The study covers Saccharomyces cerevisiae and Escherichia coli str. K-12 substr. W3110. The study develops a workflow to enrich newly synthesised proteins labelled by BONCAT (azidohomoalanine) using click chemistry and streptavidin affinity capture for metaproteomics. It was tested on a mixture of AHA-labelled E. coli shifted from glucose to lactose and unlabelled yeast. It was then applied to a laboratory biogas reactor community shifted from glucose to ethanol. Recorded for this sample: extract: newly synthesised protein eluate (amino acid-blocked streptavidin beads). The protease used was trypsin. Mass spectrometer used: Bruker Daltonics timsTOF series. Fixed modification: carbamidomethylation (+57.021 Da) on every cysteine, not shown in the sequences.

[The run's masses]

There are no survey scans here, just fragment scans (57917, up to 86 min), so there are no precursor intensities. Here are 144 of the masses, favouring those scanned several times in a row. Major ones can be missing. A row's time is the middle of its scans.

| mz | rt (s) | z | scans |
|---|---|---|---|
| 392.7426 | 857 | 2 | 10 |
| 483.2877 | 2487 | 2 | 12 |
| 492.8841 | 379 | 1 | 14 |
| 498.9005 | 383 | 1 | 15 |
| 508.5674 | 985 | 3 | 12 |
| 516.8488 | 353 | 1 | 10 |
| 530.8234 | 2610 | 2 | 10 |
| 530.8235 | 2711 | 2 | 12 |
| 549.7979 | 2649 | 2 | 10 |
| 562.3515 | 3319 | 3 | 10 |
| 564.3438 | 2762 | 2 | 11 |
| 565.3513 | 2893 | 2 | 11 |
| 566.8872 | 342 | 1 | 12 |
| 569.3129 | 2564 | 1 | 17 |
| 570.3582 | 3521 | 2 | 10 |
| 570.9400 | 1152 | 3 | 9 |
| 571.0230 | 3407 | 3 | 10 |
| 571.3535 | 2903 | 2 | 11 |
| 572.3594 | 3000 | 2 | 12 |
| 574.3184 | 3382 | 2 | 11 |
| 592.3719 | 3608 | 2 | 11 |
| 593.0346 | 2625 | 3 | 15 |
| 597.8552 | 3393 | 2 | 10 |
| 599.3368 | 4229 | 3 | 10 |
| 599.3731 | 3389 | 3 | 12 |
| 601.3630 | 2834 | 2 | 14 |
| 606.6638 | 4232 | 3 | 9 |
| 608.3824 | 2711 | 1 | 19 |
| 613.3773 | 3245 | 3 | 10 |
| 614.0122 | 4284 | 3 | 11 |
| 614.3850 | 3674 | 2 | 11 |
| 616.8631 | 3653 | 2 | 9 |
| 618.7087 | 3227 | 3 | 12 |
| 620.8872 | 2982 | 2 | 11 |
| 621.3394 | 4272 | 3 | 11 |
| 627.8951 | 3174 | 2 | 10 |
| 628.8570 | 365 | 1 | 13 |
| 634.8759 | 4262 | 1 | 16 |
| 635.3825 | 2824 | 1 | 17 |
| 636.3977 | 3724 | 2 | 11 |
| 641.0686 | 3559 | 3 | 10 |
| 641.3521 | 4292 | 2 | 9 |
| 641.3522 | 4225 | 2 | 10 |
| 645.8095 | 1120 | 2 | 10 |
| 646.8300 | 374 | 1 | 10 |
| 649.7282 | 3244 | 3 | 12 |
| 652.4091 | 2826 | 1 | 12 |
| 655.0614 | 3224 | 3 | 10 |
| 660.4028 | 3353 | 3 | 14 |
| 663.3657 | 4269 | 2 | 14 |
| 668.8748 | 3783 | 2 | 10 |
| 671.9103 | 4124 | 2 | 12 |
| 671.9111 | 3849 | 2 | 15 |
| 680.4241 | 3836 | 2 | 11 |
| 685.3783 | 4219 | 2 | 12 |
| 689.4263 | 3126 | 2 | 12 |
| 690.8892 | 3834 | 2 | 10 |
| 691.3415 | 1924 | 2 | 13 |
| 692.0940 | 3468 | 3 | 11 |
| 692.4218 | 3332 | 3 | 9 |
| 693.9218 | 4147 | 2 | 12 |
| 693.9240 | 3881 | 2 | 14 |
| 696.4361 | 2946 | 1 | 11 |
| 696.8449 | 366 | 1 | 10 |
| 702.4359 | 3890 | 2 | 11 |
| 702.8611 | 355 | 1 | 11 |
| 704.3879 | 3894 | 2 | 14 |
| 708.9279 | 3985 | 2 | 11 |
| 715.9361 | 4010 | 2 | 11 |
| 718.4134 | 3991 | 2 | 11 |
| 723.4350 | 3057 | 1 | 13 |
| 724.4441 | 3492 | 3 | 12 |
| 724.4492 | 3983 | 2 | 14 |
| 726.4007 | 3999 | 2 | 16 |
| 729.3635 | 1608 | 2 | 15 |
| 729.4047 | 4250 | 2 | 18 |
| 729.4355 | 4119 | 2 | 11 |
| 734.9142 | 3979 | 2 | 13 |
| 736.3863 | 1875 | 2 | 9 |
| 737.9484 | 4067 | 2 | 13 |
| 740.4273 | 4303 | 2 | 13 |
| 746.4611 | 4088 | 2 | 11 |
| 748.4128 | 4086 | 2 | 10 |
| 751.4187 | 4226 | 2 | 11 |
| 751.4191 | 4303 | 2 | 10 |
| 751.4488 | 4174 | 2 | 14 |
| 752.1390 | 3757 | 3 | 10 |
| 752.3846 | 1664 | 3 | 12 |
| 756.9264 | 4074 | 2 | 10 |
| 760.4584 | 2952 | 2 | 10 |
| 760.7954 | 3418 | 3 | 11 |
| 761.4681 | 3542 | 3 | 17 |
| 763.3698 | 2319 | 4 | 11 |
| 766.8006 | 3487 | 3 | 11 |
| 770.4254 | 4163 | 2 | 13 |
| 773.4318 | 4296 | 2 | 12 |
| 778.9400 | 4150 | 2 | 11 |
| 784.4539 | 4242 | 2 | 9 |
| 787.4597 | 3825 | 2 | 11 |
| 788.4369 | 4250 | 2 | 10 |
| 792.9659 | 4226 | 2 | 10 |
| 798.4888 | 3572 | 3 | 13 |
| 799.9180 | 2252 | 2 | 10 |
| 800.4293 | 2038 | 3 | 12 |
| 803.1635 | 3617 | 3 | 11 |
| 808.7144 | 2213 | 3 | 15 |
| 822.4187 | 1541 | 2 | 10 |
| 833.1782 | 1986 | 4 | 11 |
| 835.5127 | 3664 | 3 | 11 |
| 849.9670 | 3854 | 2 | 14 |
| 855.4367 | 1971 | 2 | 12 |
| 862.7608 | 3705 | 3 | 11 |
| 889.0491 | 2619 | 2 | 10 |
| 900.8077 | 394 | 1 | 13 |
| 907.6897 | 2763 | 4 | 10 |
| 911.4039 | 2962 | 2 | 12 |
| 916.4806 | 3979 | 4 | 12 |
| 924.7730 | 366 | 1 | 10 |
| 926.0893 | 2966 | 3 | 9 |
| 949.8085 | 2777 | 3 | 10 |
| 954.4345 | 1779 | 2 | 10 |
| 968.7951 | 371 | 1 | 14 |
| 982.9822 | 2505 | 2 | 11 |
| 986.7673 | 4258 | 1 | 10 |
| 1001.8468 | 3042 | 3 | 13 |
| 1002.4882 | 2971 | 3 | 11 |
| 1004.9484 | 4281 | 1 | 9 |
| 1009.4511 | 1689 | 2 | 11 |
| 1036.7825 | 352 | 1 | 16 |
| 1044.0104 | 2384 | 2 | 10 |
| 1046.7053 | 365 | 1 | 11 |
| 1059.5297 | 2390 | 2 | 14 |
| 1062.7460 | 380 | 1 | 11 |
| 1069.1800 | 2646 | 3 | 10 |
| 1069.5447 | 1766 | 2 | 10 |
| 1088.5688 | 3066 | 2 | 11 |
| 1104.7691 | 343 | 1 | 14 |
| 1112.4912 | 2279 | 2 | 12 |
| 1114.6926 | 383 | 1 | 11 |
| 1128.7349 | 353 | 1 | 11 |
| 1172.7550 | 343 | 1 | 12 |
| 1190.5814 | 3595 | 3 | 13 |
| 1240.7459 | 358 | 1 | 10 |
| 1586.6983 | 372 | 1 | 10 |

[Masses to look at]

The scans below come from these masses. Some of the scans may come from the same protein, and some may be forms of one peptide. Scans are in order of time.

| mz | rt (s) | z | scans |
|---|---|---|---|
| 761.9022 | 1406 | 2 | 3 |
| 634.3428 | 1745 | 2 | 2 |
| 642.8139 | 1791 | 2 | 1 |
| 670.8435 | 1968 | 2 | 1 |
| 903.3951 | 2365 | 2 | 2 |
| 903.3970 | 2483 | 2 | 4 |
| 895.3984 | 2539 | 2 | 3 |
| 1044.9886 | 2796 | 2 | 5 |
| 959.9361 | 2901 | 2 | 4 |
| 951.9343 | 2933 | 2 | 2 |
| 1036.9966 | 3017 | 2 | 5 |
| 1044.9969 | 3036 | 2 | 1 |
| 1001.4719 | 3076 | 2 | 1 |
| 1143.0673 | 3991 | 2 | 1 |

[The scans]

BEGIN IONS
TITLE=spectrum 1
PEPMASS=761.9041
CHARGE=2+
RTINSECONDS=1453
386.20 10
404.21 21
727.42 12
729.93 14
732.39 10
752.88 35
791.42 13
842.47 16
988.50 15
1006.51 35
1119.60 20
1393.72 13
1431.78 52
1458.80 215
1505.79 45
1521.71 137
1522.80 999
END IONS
First choice: M(+15.99)RQLFVNTLQEK
Confidence: fairly high, 90%
Source protein: Aspartate aminotransferase (aspC, P00509)
Annotation:
386.20  y3-H2O
404.21  y3
727.42  b6-CH4SO
732.39  y6
791.42  b6
988.50  b8-H2O
1006.51  b8
1119.60  b9
1522.80  prec

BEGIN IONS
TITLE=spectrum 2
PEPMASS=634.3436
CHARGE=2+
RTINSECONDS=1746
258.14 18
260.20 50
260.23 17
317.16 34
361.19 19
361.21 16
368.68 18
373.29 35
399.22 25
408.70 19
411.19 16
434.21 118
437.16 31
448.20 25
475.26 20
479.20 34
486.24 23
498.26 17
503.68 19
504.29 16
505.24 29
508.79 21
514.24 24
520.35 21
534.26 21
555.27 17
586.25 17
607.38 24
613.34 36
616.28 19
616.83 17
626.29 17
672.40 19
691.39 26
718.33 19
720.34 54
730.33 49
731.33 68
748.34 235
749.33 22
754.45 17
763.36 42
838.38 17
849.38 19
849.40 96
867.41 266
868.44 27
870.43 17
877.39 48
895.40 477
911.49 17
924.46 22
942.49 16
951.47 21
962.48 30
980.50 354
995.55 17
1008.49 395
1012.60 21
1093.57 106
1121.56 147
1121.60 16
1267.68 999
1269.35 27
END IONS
First choice: GANRDFSFIIK
Confidence: high, 99%
Source protein: Aspartate aminotransferase (aspC, P00509)
Annotation:
373.29  y3
399.22  b4
448.20  b8^2
504.29  y8-H2O^2
514.24  b5
520.35  y4
607.38  y5
720.34  a7
730.33  b7-H2O
748.34  b7
754.45  y6
867.41  a8
877.39  b8-H2O
895.40  b8
980.50  a9
1008.49  b9
1093.57  a10
1121.56  b10
1121.60  y9-H2O
1267.68  prec

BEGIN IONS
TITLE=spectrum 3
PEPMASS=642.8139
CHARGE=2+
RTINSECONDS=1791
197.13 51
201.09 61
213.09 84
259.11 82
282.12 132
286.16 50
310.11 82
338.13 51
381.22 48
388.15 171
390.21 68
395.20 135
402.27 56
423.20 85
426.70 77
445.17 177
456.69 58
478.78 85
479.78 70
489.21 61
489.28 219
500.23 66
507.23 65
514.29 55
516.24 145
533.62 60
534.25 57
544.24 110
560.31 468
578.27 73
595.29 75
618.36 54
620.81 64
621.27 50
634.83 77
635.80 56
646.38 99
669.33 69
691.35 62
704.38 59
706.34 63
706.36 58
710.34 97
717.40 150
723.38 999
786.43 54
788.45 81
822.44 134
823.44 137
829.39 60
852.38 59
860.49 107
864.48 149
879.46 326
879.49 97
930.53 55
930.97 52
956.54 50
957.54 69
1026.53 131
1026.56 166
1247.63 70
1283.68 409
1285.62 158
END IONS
First choice: EEFGVYAVASGR
Confidence: high, 99%
Source protein: Aspartate aminotransferase (aspC, P00509)
Annotation:
388.15  b3-H2O
390.21  y4
445.17  b4-H2O
489.28  y5
544.24  b5-H2O
560.31  y6
706.36  y7-NH3
723.38  y7
822.44  y8
823.44  y8 iso1
879.46  y9
1026.53  y10

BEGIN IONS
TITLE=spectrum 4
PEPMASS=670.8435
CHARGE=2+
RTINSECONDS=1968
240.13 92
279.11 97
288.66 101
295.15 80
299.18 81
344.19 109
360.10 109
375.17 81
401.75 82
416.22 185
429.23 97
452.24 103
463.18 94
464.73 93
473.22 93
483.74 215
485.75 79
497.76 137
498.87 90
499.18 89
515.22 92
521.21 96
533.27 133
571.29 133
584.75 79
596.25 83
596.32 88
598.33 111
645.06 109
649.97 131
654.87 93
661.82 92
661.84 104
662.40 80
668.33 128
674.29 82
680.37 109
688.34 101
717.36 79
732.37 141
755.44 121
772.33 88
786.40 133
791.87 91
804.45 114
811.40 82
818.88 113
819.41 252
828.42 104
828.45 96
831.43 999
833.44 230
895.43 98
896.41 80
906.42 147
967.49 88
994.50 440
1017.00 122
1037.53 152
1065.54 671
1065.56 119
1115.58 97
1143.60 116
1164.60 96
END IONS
First choice: LREEFGVYAVAS
Confidence: low, 50%
Source protein: Aspartate aminotransferase (aspC, P00509), if the peptide is right
Annotation:
416.22  b7^2
497.76  b8^2
533.27  b9^2
661.84  prec-H2O^2
732.37  b6
831.43  b7
994.50  b8
1065.54  b9
1164.60  b10

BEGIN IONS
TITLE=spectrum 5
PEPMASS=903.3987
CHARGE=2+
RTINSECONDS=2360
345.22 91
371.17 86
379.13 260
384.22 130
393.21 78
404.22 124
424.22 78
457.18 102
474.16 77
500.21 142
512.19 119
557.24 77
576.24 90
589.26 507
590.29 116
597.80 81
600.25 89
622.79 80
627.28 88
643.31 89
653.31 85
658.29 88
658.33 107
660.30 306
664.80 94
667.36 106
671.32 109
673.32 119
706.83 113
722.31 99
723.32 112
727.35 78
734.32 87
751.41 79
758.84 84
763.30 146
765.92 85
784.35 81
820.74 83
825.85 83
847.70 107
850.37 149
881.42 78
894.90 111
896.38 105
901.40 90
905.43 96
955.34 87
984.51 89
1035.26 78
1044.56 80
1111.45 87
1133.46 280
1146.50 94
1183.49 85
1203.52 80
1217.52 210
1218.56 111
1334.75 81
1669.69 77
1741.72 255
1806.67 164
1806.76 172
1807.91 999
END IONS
First choice: VNVAGMTPDNM(+15.99)APLCEA
Confidence: medium, 70%
Other possibilities: VNVAGM(+15.99)TPDNMAPLCEA, very low, 5%
These differ only in where the modification sits.
Source protein: Aspartate aminotransferase (aspC, P00509), if the peptide is right
Annotation for the leading candidate:
371.17  PLC internal
379.13  y3
384.22  b4
424.22  b5-NH3
474.16  PDNM(+15.99) internal
500.21  PLCE internal
589.26  y5
660.30  y6
673.32  b7
894.90  prec-NH3^2
1133.46  y10
1146.50  b11
1217.52  b12

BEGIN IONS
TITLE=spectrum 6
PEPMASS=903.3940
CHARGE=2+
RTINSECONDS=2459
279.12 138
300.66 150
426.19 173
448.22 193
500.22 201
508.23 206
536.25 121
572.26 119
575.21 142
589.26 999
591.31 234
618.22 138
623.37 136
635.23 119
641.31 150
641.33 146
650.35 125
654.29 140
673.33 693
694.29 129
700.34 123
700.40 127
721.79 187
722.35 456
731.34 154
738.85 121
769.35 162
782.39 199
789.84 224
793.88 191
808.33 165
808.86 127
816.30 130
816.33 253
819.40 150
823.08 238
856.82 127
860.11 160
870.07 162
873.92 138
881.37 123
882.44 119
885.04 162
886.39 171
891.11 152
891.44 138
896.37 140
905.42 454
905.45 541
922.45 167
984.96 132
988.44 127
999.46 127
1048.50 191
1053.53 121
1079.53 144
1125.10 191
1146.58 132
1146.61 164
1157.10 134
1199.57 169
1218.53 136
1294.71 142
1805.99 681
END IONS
First choice: VNVAGMTPDNM(+15.99)APLCEA
Confidence: low, 60%
Source protein: Aspartate aminotransferase (aspC, P00509), if the peptide is right
Annotation:
589.26  y5
673.33  b7
999.46  b10

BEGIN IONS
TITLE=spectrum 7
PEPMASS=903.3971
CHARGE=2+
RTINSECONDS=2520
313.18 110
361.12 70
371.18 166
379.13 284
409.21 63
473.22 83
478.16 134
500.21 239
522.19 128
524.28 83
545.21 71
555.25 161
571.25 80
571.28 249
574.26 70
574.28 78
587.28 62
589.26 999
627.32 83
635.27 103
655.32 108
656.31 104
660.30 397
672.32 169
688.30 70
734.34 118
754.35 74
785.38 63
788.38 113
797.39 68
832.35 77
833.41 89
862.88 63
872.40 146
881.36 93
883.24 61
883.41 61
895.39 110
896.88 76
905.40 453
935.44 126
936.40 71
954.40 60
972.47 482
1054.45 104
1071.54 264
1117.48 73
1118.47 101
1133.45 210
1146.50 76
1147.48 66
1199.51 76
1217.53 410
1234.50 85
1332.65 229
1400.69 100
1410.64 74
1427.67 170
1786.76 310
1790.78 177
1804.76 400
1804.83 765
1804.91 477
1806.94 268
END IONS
First choice: VNVAGMTPDNM(+15.99)APLCEA
Confidence: medium, 75%
Source protein: Aspartate aminotransferase (aspC, P00509), if the peptide is right
Annotation:
313.18  b3
361.12  y3-H2O
371.18  PLC internal
379.13  y3
555.25  b6-NH3
571.25  y5-H2O
589.26  y5
655.32  b7-H2O
656.31  b7-NH3
660.30  y6
1133.45  y10
1146.50  b11
1199.51  b12-H2O
1217.53  b12
1234.50  y11
1410.64  b14-NH3
1427.67  b14

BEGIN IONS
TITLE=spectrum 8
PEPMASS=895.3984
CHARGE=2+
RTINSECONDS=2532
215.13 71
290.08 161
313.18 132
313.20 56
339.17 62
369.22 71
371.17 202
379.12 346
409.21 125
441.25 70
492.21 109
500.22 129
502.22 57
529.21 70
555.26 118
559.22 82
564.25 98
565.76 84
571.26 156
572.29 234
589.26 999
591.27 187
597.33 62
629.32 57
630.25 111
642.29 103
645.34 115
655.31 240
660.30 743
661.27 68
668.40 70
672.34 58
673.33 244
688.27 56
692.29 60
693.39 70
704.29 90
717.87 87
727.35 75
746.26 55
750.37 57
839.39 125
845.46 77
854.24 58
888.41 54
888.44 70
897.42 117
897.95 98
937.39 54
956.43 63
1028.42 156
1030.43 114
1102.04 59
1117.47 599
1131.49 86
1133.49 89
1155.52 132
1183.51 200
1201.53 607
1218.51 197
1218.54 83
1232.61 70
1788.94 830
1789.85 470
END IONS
First choice: VNVAGMTPDNMAPLCEA
Confidence: high, 99%
Source protein: Aspartate aminotransferase (aspC, P00509)
Annotation:
290.08  CE internal
313.18  b3
371.17  PLC internal
379.12  y3
441.25  b5
492.21  y4
529.21  PDNMA internal
555.26  b6-NH3
571.26  y5-H2O
572.29  b6
589.26  y5
642.29  y6-H2O
645.34  a7
655.31  b7-H2O
660.30  y6
673.33  b7
1117.47  y10
1183.51  b12-H2O
1201.53  b12
1218.51  y11

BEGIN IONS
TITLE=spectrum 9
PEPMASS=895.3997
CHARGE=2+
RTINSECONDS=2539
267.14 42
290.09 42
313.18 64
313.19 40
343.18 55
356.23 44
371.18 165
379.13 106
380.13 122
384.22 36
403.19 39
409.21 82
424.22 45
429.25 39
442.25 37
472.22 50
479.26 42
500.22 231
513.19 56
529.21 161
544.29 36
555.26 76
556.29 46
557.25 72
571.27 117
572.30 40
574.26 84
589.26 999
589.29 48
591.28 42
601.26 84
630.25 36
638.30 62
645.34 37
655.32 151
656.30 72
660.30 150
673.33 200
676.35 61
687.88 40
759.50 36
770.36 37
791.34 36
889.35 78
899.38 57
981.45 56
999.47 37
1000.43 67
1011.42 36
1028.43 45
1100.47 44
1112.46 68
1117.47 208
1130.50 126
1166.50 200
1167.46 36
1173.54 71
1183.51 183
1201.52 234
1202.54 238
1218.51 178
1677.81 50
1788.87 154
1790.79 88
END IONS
The same precursor as scan 8 and at about the same time. The peaks in common include that scan's b3, b7, b12, y3, y5, y6, y10 and y11.
First choice: VNVAGMTPDNMAPLCEA
Confidence: high, 99%
Source protein: Aspartate aminotransferase (aspC, P00509)
Annotation:
313.19  b3
371.18  PLC internal
379.13  y3
384.22  b4
424.22  b5-NH3
500.22  PLCE internal
529.21  PDNMA internal
555.26  b6-NH3
589.26  y5
645.34  a7
655.32  b7-H2O
656.30  b7-NH3
660.30  y6
673.33  b7
791.34  y7
981.45  b10-H2O
999.47  b10
1117.47  y10
1130.50  b11
1173.54  a12
1201.52  b12
1218.51  y11

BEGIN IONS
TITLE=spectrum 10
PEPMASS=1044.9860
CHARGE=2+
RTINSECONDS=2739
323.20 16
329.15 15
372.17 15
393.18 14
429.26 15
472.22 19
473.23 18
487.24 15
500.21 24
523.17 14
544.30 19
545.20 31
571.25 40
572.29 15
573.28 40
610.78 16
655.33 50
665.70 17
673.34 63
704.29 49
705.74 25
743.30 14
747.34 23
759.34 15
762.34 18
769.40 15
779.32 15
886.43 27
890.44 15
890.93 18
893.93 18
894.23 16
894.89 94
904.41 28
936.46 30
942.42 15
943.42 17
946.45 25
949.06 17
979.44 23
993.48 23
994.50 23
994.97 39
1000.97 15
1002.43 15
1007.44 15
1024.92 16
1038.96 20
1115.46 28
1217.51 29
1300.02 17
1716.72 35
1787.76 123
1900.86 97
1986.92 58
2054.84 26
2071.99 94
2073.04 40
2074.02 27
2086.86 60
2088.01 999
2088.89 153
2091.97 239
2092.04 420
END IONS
First choice: VNVAGMTPDNM(+15.99)APLCEAIVA
Confidence: medium, 65%
Source protein: Aspartate aminotransferase (aspC, P00509), if the peptide is right
Annotation:
572.29  b6
655.33  b7-H2O
673.34  b7
1217.51  b12
1716.72  b16
1787.76  b17
1900.86  b18

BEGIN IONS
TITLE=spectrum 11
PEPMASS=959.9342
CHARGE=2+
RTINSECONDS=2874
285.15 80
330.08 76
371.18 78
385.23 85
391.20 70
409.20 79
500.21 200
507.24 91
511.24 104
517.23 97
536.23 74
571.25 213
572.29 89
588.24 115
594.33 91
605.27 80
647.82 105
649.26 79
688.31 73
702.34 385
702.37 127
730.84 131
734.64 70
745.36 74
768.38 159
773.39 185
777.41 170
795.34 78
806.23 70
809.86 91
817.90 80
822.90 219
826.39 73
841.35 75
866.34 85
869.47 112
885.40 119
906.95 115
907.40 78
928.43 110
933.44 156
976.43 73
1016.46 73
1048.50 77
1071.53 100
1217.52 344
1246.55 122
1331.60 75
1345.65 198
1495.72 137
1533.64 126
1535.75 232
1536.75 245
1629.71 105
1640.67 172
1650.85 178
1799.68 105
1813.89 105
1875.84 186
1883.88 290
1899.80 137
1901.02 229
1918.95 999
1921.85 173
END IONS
First choice: VNVAGMTPDNM(+15.99)APLCEAI
Confidence: fairly high, 85%
Source protein: Aspartate aminotransferase (aspC, P00509)
Annotation:
572.29  b6
702.34  y6
773.39  y7
885.40  b9
1016.46  y9-H2O
1217.52  b12
1246.55  y11

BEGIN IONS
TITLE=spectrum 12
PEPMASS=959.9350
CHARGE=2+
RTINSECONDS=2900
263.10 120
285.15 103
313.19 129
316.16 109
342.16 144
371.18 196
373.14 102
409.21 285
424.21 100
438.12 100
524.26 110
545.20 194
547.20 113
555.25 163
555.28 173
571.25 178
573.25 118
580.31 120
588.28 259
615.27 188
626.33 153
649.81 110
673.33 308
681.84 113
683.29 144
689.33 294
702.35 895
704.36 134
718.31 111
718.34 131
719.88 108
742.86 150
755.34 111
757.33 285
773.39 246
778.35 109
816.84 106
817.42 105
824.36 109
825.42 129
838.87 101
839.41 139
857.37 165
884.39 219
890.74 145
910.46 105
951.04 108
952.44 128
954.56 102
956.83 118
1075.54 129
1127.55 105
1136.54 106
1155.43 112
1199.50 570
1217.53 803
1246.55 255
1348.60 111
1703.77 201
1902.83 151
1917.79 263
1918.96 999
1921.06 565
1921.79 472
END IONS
First choice: VNVAGM(+15.99)TPDNMAPLCEAI
Confidence: low, 45%
Other possibilities: VNVAGMTPDNM(+15.99)APLCEAI, very low, 35%
These differ only in where the modification sits.
Source protein: Aspartate aminotransferase (aspC, P00509)
Annotation for the leading candidate:
285.15  NVA internal
313.19  b3
424.21  b5-NH3
571.25  b6-NH3
588.28  b6
689.33  b7
702.35  y6
773.39  y7
1217.53  b12

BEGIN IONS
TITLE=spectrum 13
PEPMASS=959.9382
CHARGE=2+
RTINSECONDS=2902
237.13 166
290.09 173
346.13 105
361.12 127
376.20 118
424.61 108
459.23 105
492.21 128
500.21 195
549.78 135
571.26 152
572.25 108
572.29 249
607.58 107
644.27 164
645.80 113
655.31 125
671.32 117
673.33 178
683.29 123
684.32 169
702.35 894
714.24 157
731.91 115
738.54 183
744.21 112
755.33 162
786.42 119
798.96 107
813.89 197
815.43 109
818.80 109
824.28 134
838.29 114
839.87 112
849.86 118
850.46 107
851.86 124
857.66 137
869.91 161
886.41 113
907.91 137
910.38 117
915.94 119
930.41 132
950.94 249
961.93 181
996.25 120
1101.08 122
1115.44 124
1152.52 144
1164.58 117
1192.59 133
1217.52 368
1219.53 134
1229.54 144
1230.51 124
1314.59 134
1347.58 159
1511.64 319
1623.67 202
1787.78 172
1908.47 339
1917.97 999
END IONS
Same precursor as scan 11 and at about the same time. The peaks in common include that scan's b6, b12 and y6.
First choice: VNVAGMTPDNM(+15.99)APLCEAI
Confidence: medium, 65%
Source protein: Aspartate aminotransferase (aspC, P00509), if the peptide is right
Annotation:
361.12  CEA internal
492.21  y4
572.29  b6
655.31  b7-H2O
673.33  b7
702.35  y6
950.94  prec-H2O^2
1217.52  b12
1314.59  b13
1347.58  y12
1787.78  b17

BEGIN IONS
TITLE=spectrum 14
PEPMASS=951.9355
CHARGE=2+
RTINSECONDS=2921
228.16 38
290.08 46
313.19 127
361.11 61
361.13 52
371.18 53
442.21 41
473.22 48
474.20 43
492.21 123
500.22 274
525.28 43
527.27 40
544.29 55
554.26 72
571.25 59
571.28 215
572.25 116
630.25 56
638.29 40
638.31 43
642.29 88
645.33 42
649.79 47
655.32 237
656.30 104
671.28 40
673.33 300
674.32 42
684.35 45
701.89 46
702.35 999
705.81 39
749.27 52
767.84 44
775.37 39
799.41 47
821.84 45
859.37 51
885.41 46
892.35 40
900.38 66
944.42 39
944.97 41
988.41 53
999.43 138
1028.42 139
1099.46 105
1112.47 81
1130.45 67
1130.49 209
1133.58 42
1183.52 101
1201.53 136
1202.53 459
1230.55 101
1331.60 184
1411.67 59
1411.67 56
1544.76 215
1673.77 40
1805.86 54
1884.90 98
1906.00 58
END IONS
Against scan 11, the neutral mass is about 16.00 Da lighter. Recurring here: scan 11's b9 and y6. Shifted by that mass: scan 11's b12 to 1201.53, y11 to 1230.55.
First choice: VNVAGMTPDNMAPLCEAI
Confidence: fairly high, 90%
Source protein: Aspartate aminotransferase (aspC, P00509)
Annotation:
290.08  CE internal
313.19  b3
371.18  PLC internal
442.21  APLC internal
474.20  y4-H2O
492.21  y4
500.22  PLCE internal
571.25  PLCEA internal
655.32  b7-H2O
656.30  b7-NH3
673.33  b7
684.35  y6-H2O
702.35  y6
885.41  b9
1130.49  b11
1183.52  b12-H2O
1201.53  b12
1230.55  y11
1331.60  y12
1411.67  b14

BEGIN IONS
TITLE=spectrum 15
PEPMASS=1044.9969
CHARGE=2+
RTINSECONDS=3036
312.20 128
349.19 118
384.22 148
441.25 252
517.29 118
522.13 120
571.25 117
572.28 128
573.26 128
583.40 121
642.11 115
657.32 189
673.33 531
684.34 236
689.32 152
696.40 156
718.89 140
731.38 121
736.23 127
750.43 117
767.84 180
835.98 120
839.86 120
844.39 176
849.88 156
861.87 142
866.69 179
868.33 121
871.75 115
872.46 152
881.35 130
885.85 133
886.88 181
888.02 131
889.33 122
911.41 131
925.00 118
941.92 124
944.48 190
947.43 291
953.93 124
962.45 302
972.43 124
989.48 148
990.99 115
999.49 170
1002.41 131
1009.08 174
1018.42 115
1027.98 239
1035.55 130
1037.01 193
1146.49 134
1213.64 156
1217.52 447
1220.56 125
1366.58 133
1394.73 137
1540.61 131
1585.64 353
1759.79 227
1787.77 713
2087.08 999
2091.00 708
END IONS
Compared with scan 11, the neutral mass is about 170.13 Da heavier. Shared peaks include scan 11's b6 and b12. Shifted by that mass: that scan's y6 to 872.46 (y8 here).
First choice: VNVAGMTPDNM(+15.99)APLCEAIVA
Confidence: medium, 65%
Other possibilities: VNVAGM(+15.99)TPDNMAPLCEAIVA, very low, 5%
These differ only in where the modification sits.
Source protein: Aspartate aminotransferase (aspC, P00509), if the peptide is right
Annotation for the leading candidate:
384.22  b4
441.25  b5
571.25  PLCEA internal
572.28  b6
673.33  b7
684.34  PLCEAI internal
872.46  y8
1146.49  b11
1217.52  b12
1759.79  y17-NH3
1787.77  b17

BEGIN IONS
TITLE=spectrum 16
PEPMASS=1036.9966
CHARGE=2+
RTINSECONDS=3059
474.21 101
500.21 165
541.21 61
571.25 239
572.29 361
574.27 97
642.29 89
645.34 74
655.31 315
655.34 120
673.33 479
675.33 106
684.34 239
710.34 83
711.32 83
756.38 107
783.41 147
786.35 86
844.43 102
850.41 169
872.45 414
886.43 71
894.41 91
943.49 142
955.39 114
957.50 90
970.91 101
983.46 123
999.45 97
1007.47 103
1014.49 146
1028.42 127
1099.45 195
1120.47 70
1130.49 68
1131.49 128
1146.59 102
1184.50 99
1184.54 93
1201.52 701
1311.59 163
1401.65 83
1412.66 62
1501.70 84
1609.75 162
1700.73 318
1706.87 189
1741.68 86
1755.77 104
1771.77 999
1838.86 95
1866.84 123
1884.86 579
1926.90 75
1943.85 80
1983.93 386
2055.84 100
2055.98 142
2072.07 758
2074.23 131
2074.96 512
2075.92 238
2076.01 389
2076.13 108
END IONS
Against scan 14, this peptide measures about 170.12 Da heavier. The peaks in common include that scan's b7, b11 and b12. Shifted by that mass: that scan's y6 to 872.45 (y8 here), y12 to 1501.70 (y14 here).
First choice: VNVAGMTPDNMAPLCEAIVA
Confidence: fairly high, 90%
Source protein: Aspartate aminotransferase (aspC, P00509)
Annotation:
500.21  PLCE internal
571.25  PLCEA internal
572.29  b6
645.34  a7
655.31  b7-H2O
673.33  b7
684.34  PLCEAI internal
872.45  y8
943.49  y9
999.45  b10
1130.49  b11
1184.50  b12-NH3
1201.52  b12
1501.70  y14
1700.73  b16
1771.77  b17
1866.84  b18-H2O
1884.86  b18
1983.93  b19

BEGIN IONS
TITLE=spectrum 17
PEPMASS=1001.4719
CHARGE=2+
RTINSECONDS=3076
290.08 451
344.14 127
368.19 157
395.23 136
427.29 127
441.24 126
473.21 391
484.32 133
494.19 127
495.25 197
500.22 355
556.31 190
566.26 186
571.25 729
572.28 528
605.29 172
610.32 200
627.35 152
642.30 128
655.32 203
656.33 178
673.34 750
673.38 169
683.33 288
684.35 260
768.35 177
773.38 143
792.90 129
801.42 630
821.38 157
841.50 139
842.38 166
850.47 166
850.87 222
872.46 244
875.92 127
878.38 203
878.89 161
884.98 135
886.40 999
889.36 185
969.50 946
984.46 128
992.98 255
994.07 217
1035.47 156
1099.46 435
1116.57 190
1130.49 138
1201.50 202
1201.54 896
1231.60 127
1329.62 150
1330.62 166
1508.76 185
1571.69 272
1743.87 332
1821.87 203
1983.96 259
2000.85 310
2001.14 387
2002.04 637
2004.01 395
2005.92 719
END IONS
Relative to scan 16, the neutral mass is about 71.05 Da lighter. Recurring here: scan 16's b6, b7, b11 and b12. Moved by the same mass: scan 16's y8 to 801.42 (y7 here).
First choice: VNVAGMTPDNMAPLCEAIV
Confidence: fairly high, 90%
Source protein: Aspartate aminotransferase (aspC, P00509)
Annotation:
441.24  b5
500.22  PLCE internal
571.25  PLCEA internal
572.28  b6
655.32  b7-H2O
673.34  b7
801.42  y7
872.46  y8
1130.49  b11
1201.54  b12
1329.62  y12
1330.62  y12 iso1
1571.69  b15

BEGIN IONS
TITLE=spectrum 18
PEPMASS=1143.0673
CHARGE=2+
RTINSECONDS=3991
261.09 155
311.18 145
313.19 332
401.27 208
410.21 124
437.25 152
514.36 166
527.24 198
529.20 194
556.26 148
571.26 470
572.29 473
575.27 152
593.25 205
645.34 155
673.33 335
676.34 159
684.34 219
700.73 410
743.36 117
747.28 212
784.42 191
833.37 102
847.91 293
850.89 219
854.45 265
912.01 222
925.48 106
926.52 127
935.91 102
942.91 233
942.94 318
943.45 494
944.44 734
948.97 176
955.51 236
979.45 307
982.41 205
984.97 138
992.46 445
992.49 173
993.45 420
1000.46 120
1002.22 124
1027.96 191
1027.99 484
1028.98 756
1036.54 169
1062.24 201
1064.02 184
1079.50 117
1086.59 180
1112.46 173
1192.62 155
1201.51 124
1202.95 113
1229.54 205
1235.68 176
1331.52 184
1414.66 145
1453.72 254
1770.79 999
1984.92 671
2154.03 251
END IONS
Against scan 16, the neutral mass is about 212.14 Da heavier. The peaks in common include that scan's b6, b7 and b12.
First choice: VNVAGMTPDNMAPLCEAIVAVL
Confidence: fairly high, 90%
Source protein: Aspartate aminotransferase (aspC, P00509)
Annotation:
313.19  b3
401.27  y4
514.36  y5
572.29  b6
645.34  a7
673.33  b7
982.41  b10-NH3
1201.51  b12
2154.03  b21

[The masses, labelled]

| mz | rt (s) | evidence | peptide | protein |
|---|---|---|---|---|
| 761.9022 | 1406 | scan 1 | M(+15.99)RQLFVNTLQEK | aspC |
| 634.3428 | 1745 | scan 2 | GANRDFSFIIK | aspC |
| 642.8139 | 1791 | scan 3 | EEFGVYAVASGR | aspC |
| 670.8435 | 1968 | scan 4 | LREEFGVYAVAS (uncertain) | aspC, if the peptide is right |
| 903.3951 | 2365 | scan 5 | VNVAGMTPDNM(+15.99)APLCEA (uncertain) | aspC, if the peptide is right |
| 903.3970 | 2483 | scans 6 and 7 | VNVAGMTPDNM(+15.99)APLCEA (uncertain) | aspC, if the peptide is right |
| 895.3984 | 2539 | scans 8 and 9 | VNVAGMTPDNMAPLCEA | aspC |
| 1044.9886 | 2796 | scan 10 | VNVAGMTPDNM(+15.99)APLCEAIVA (uncertain) | aspC, if the peptide is right |
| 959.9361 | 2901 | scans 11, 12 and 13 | VNVAGMTPDNM(+15.99)APLCEAI | aspC |
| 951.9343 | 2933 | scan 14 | VNVAGMTPDNMAPLCEAI | aspC |
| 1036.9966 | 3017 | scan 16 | VNVAGMTPDNMAPLCEAIVA | aspC |
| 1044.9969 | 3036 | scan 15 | VNVAGMTPDNM(+15.99)APLCEAIVA (uncertain) | aspC, if the peptide is right |
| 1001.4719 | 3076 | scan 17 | VNVAGMTPDNMAPLCEAIV | aspC |
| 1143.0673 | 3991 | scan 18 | VNVAGMTPDNMAPLCEAIVAVL | aspC |

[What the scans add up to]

- Scans 1, 2, 3, 8, 9, 11, 12, 14, 16, 17 and 18: 8 peptides of Aspartate aminotransferase (aspC, P00509). These scans cover residues 321-343 and 363-396 of its 396 residues. Scans 4, 5, 6, 7, 10, 13 and 15 may belong here too.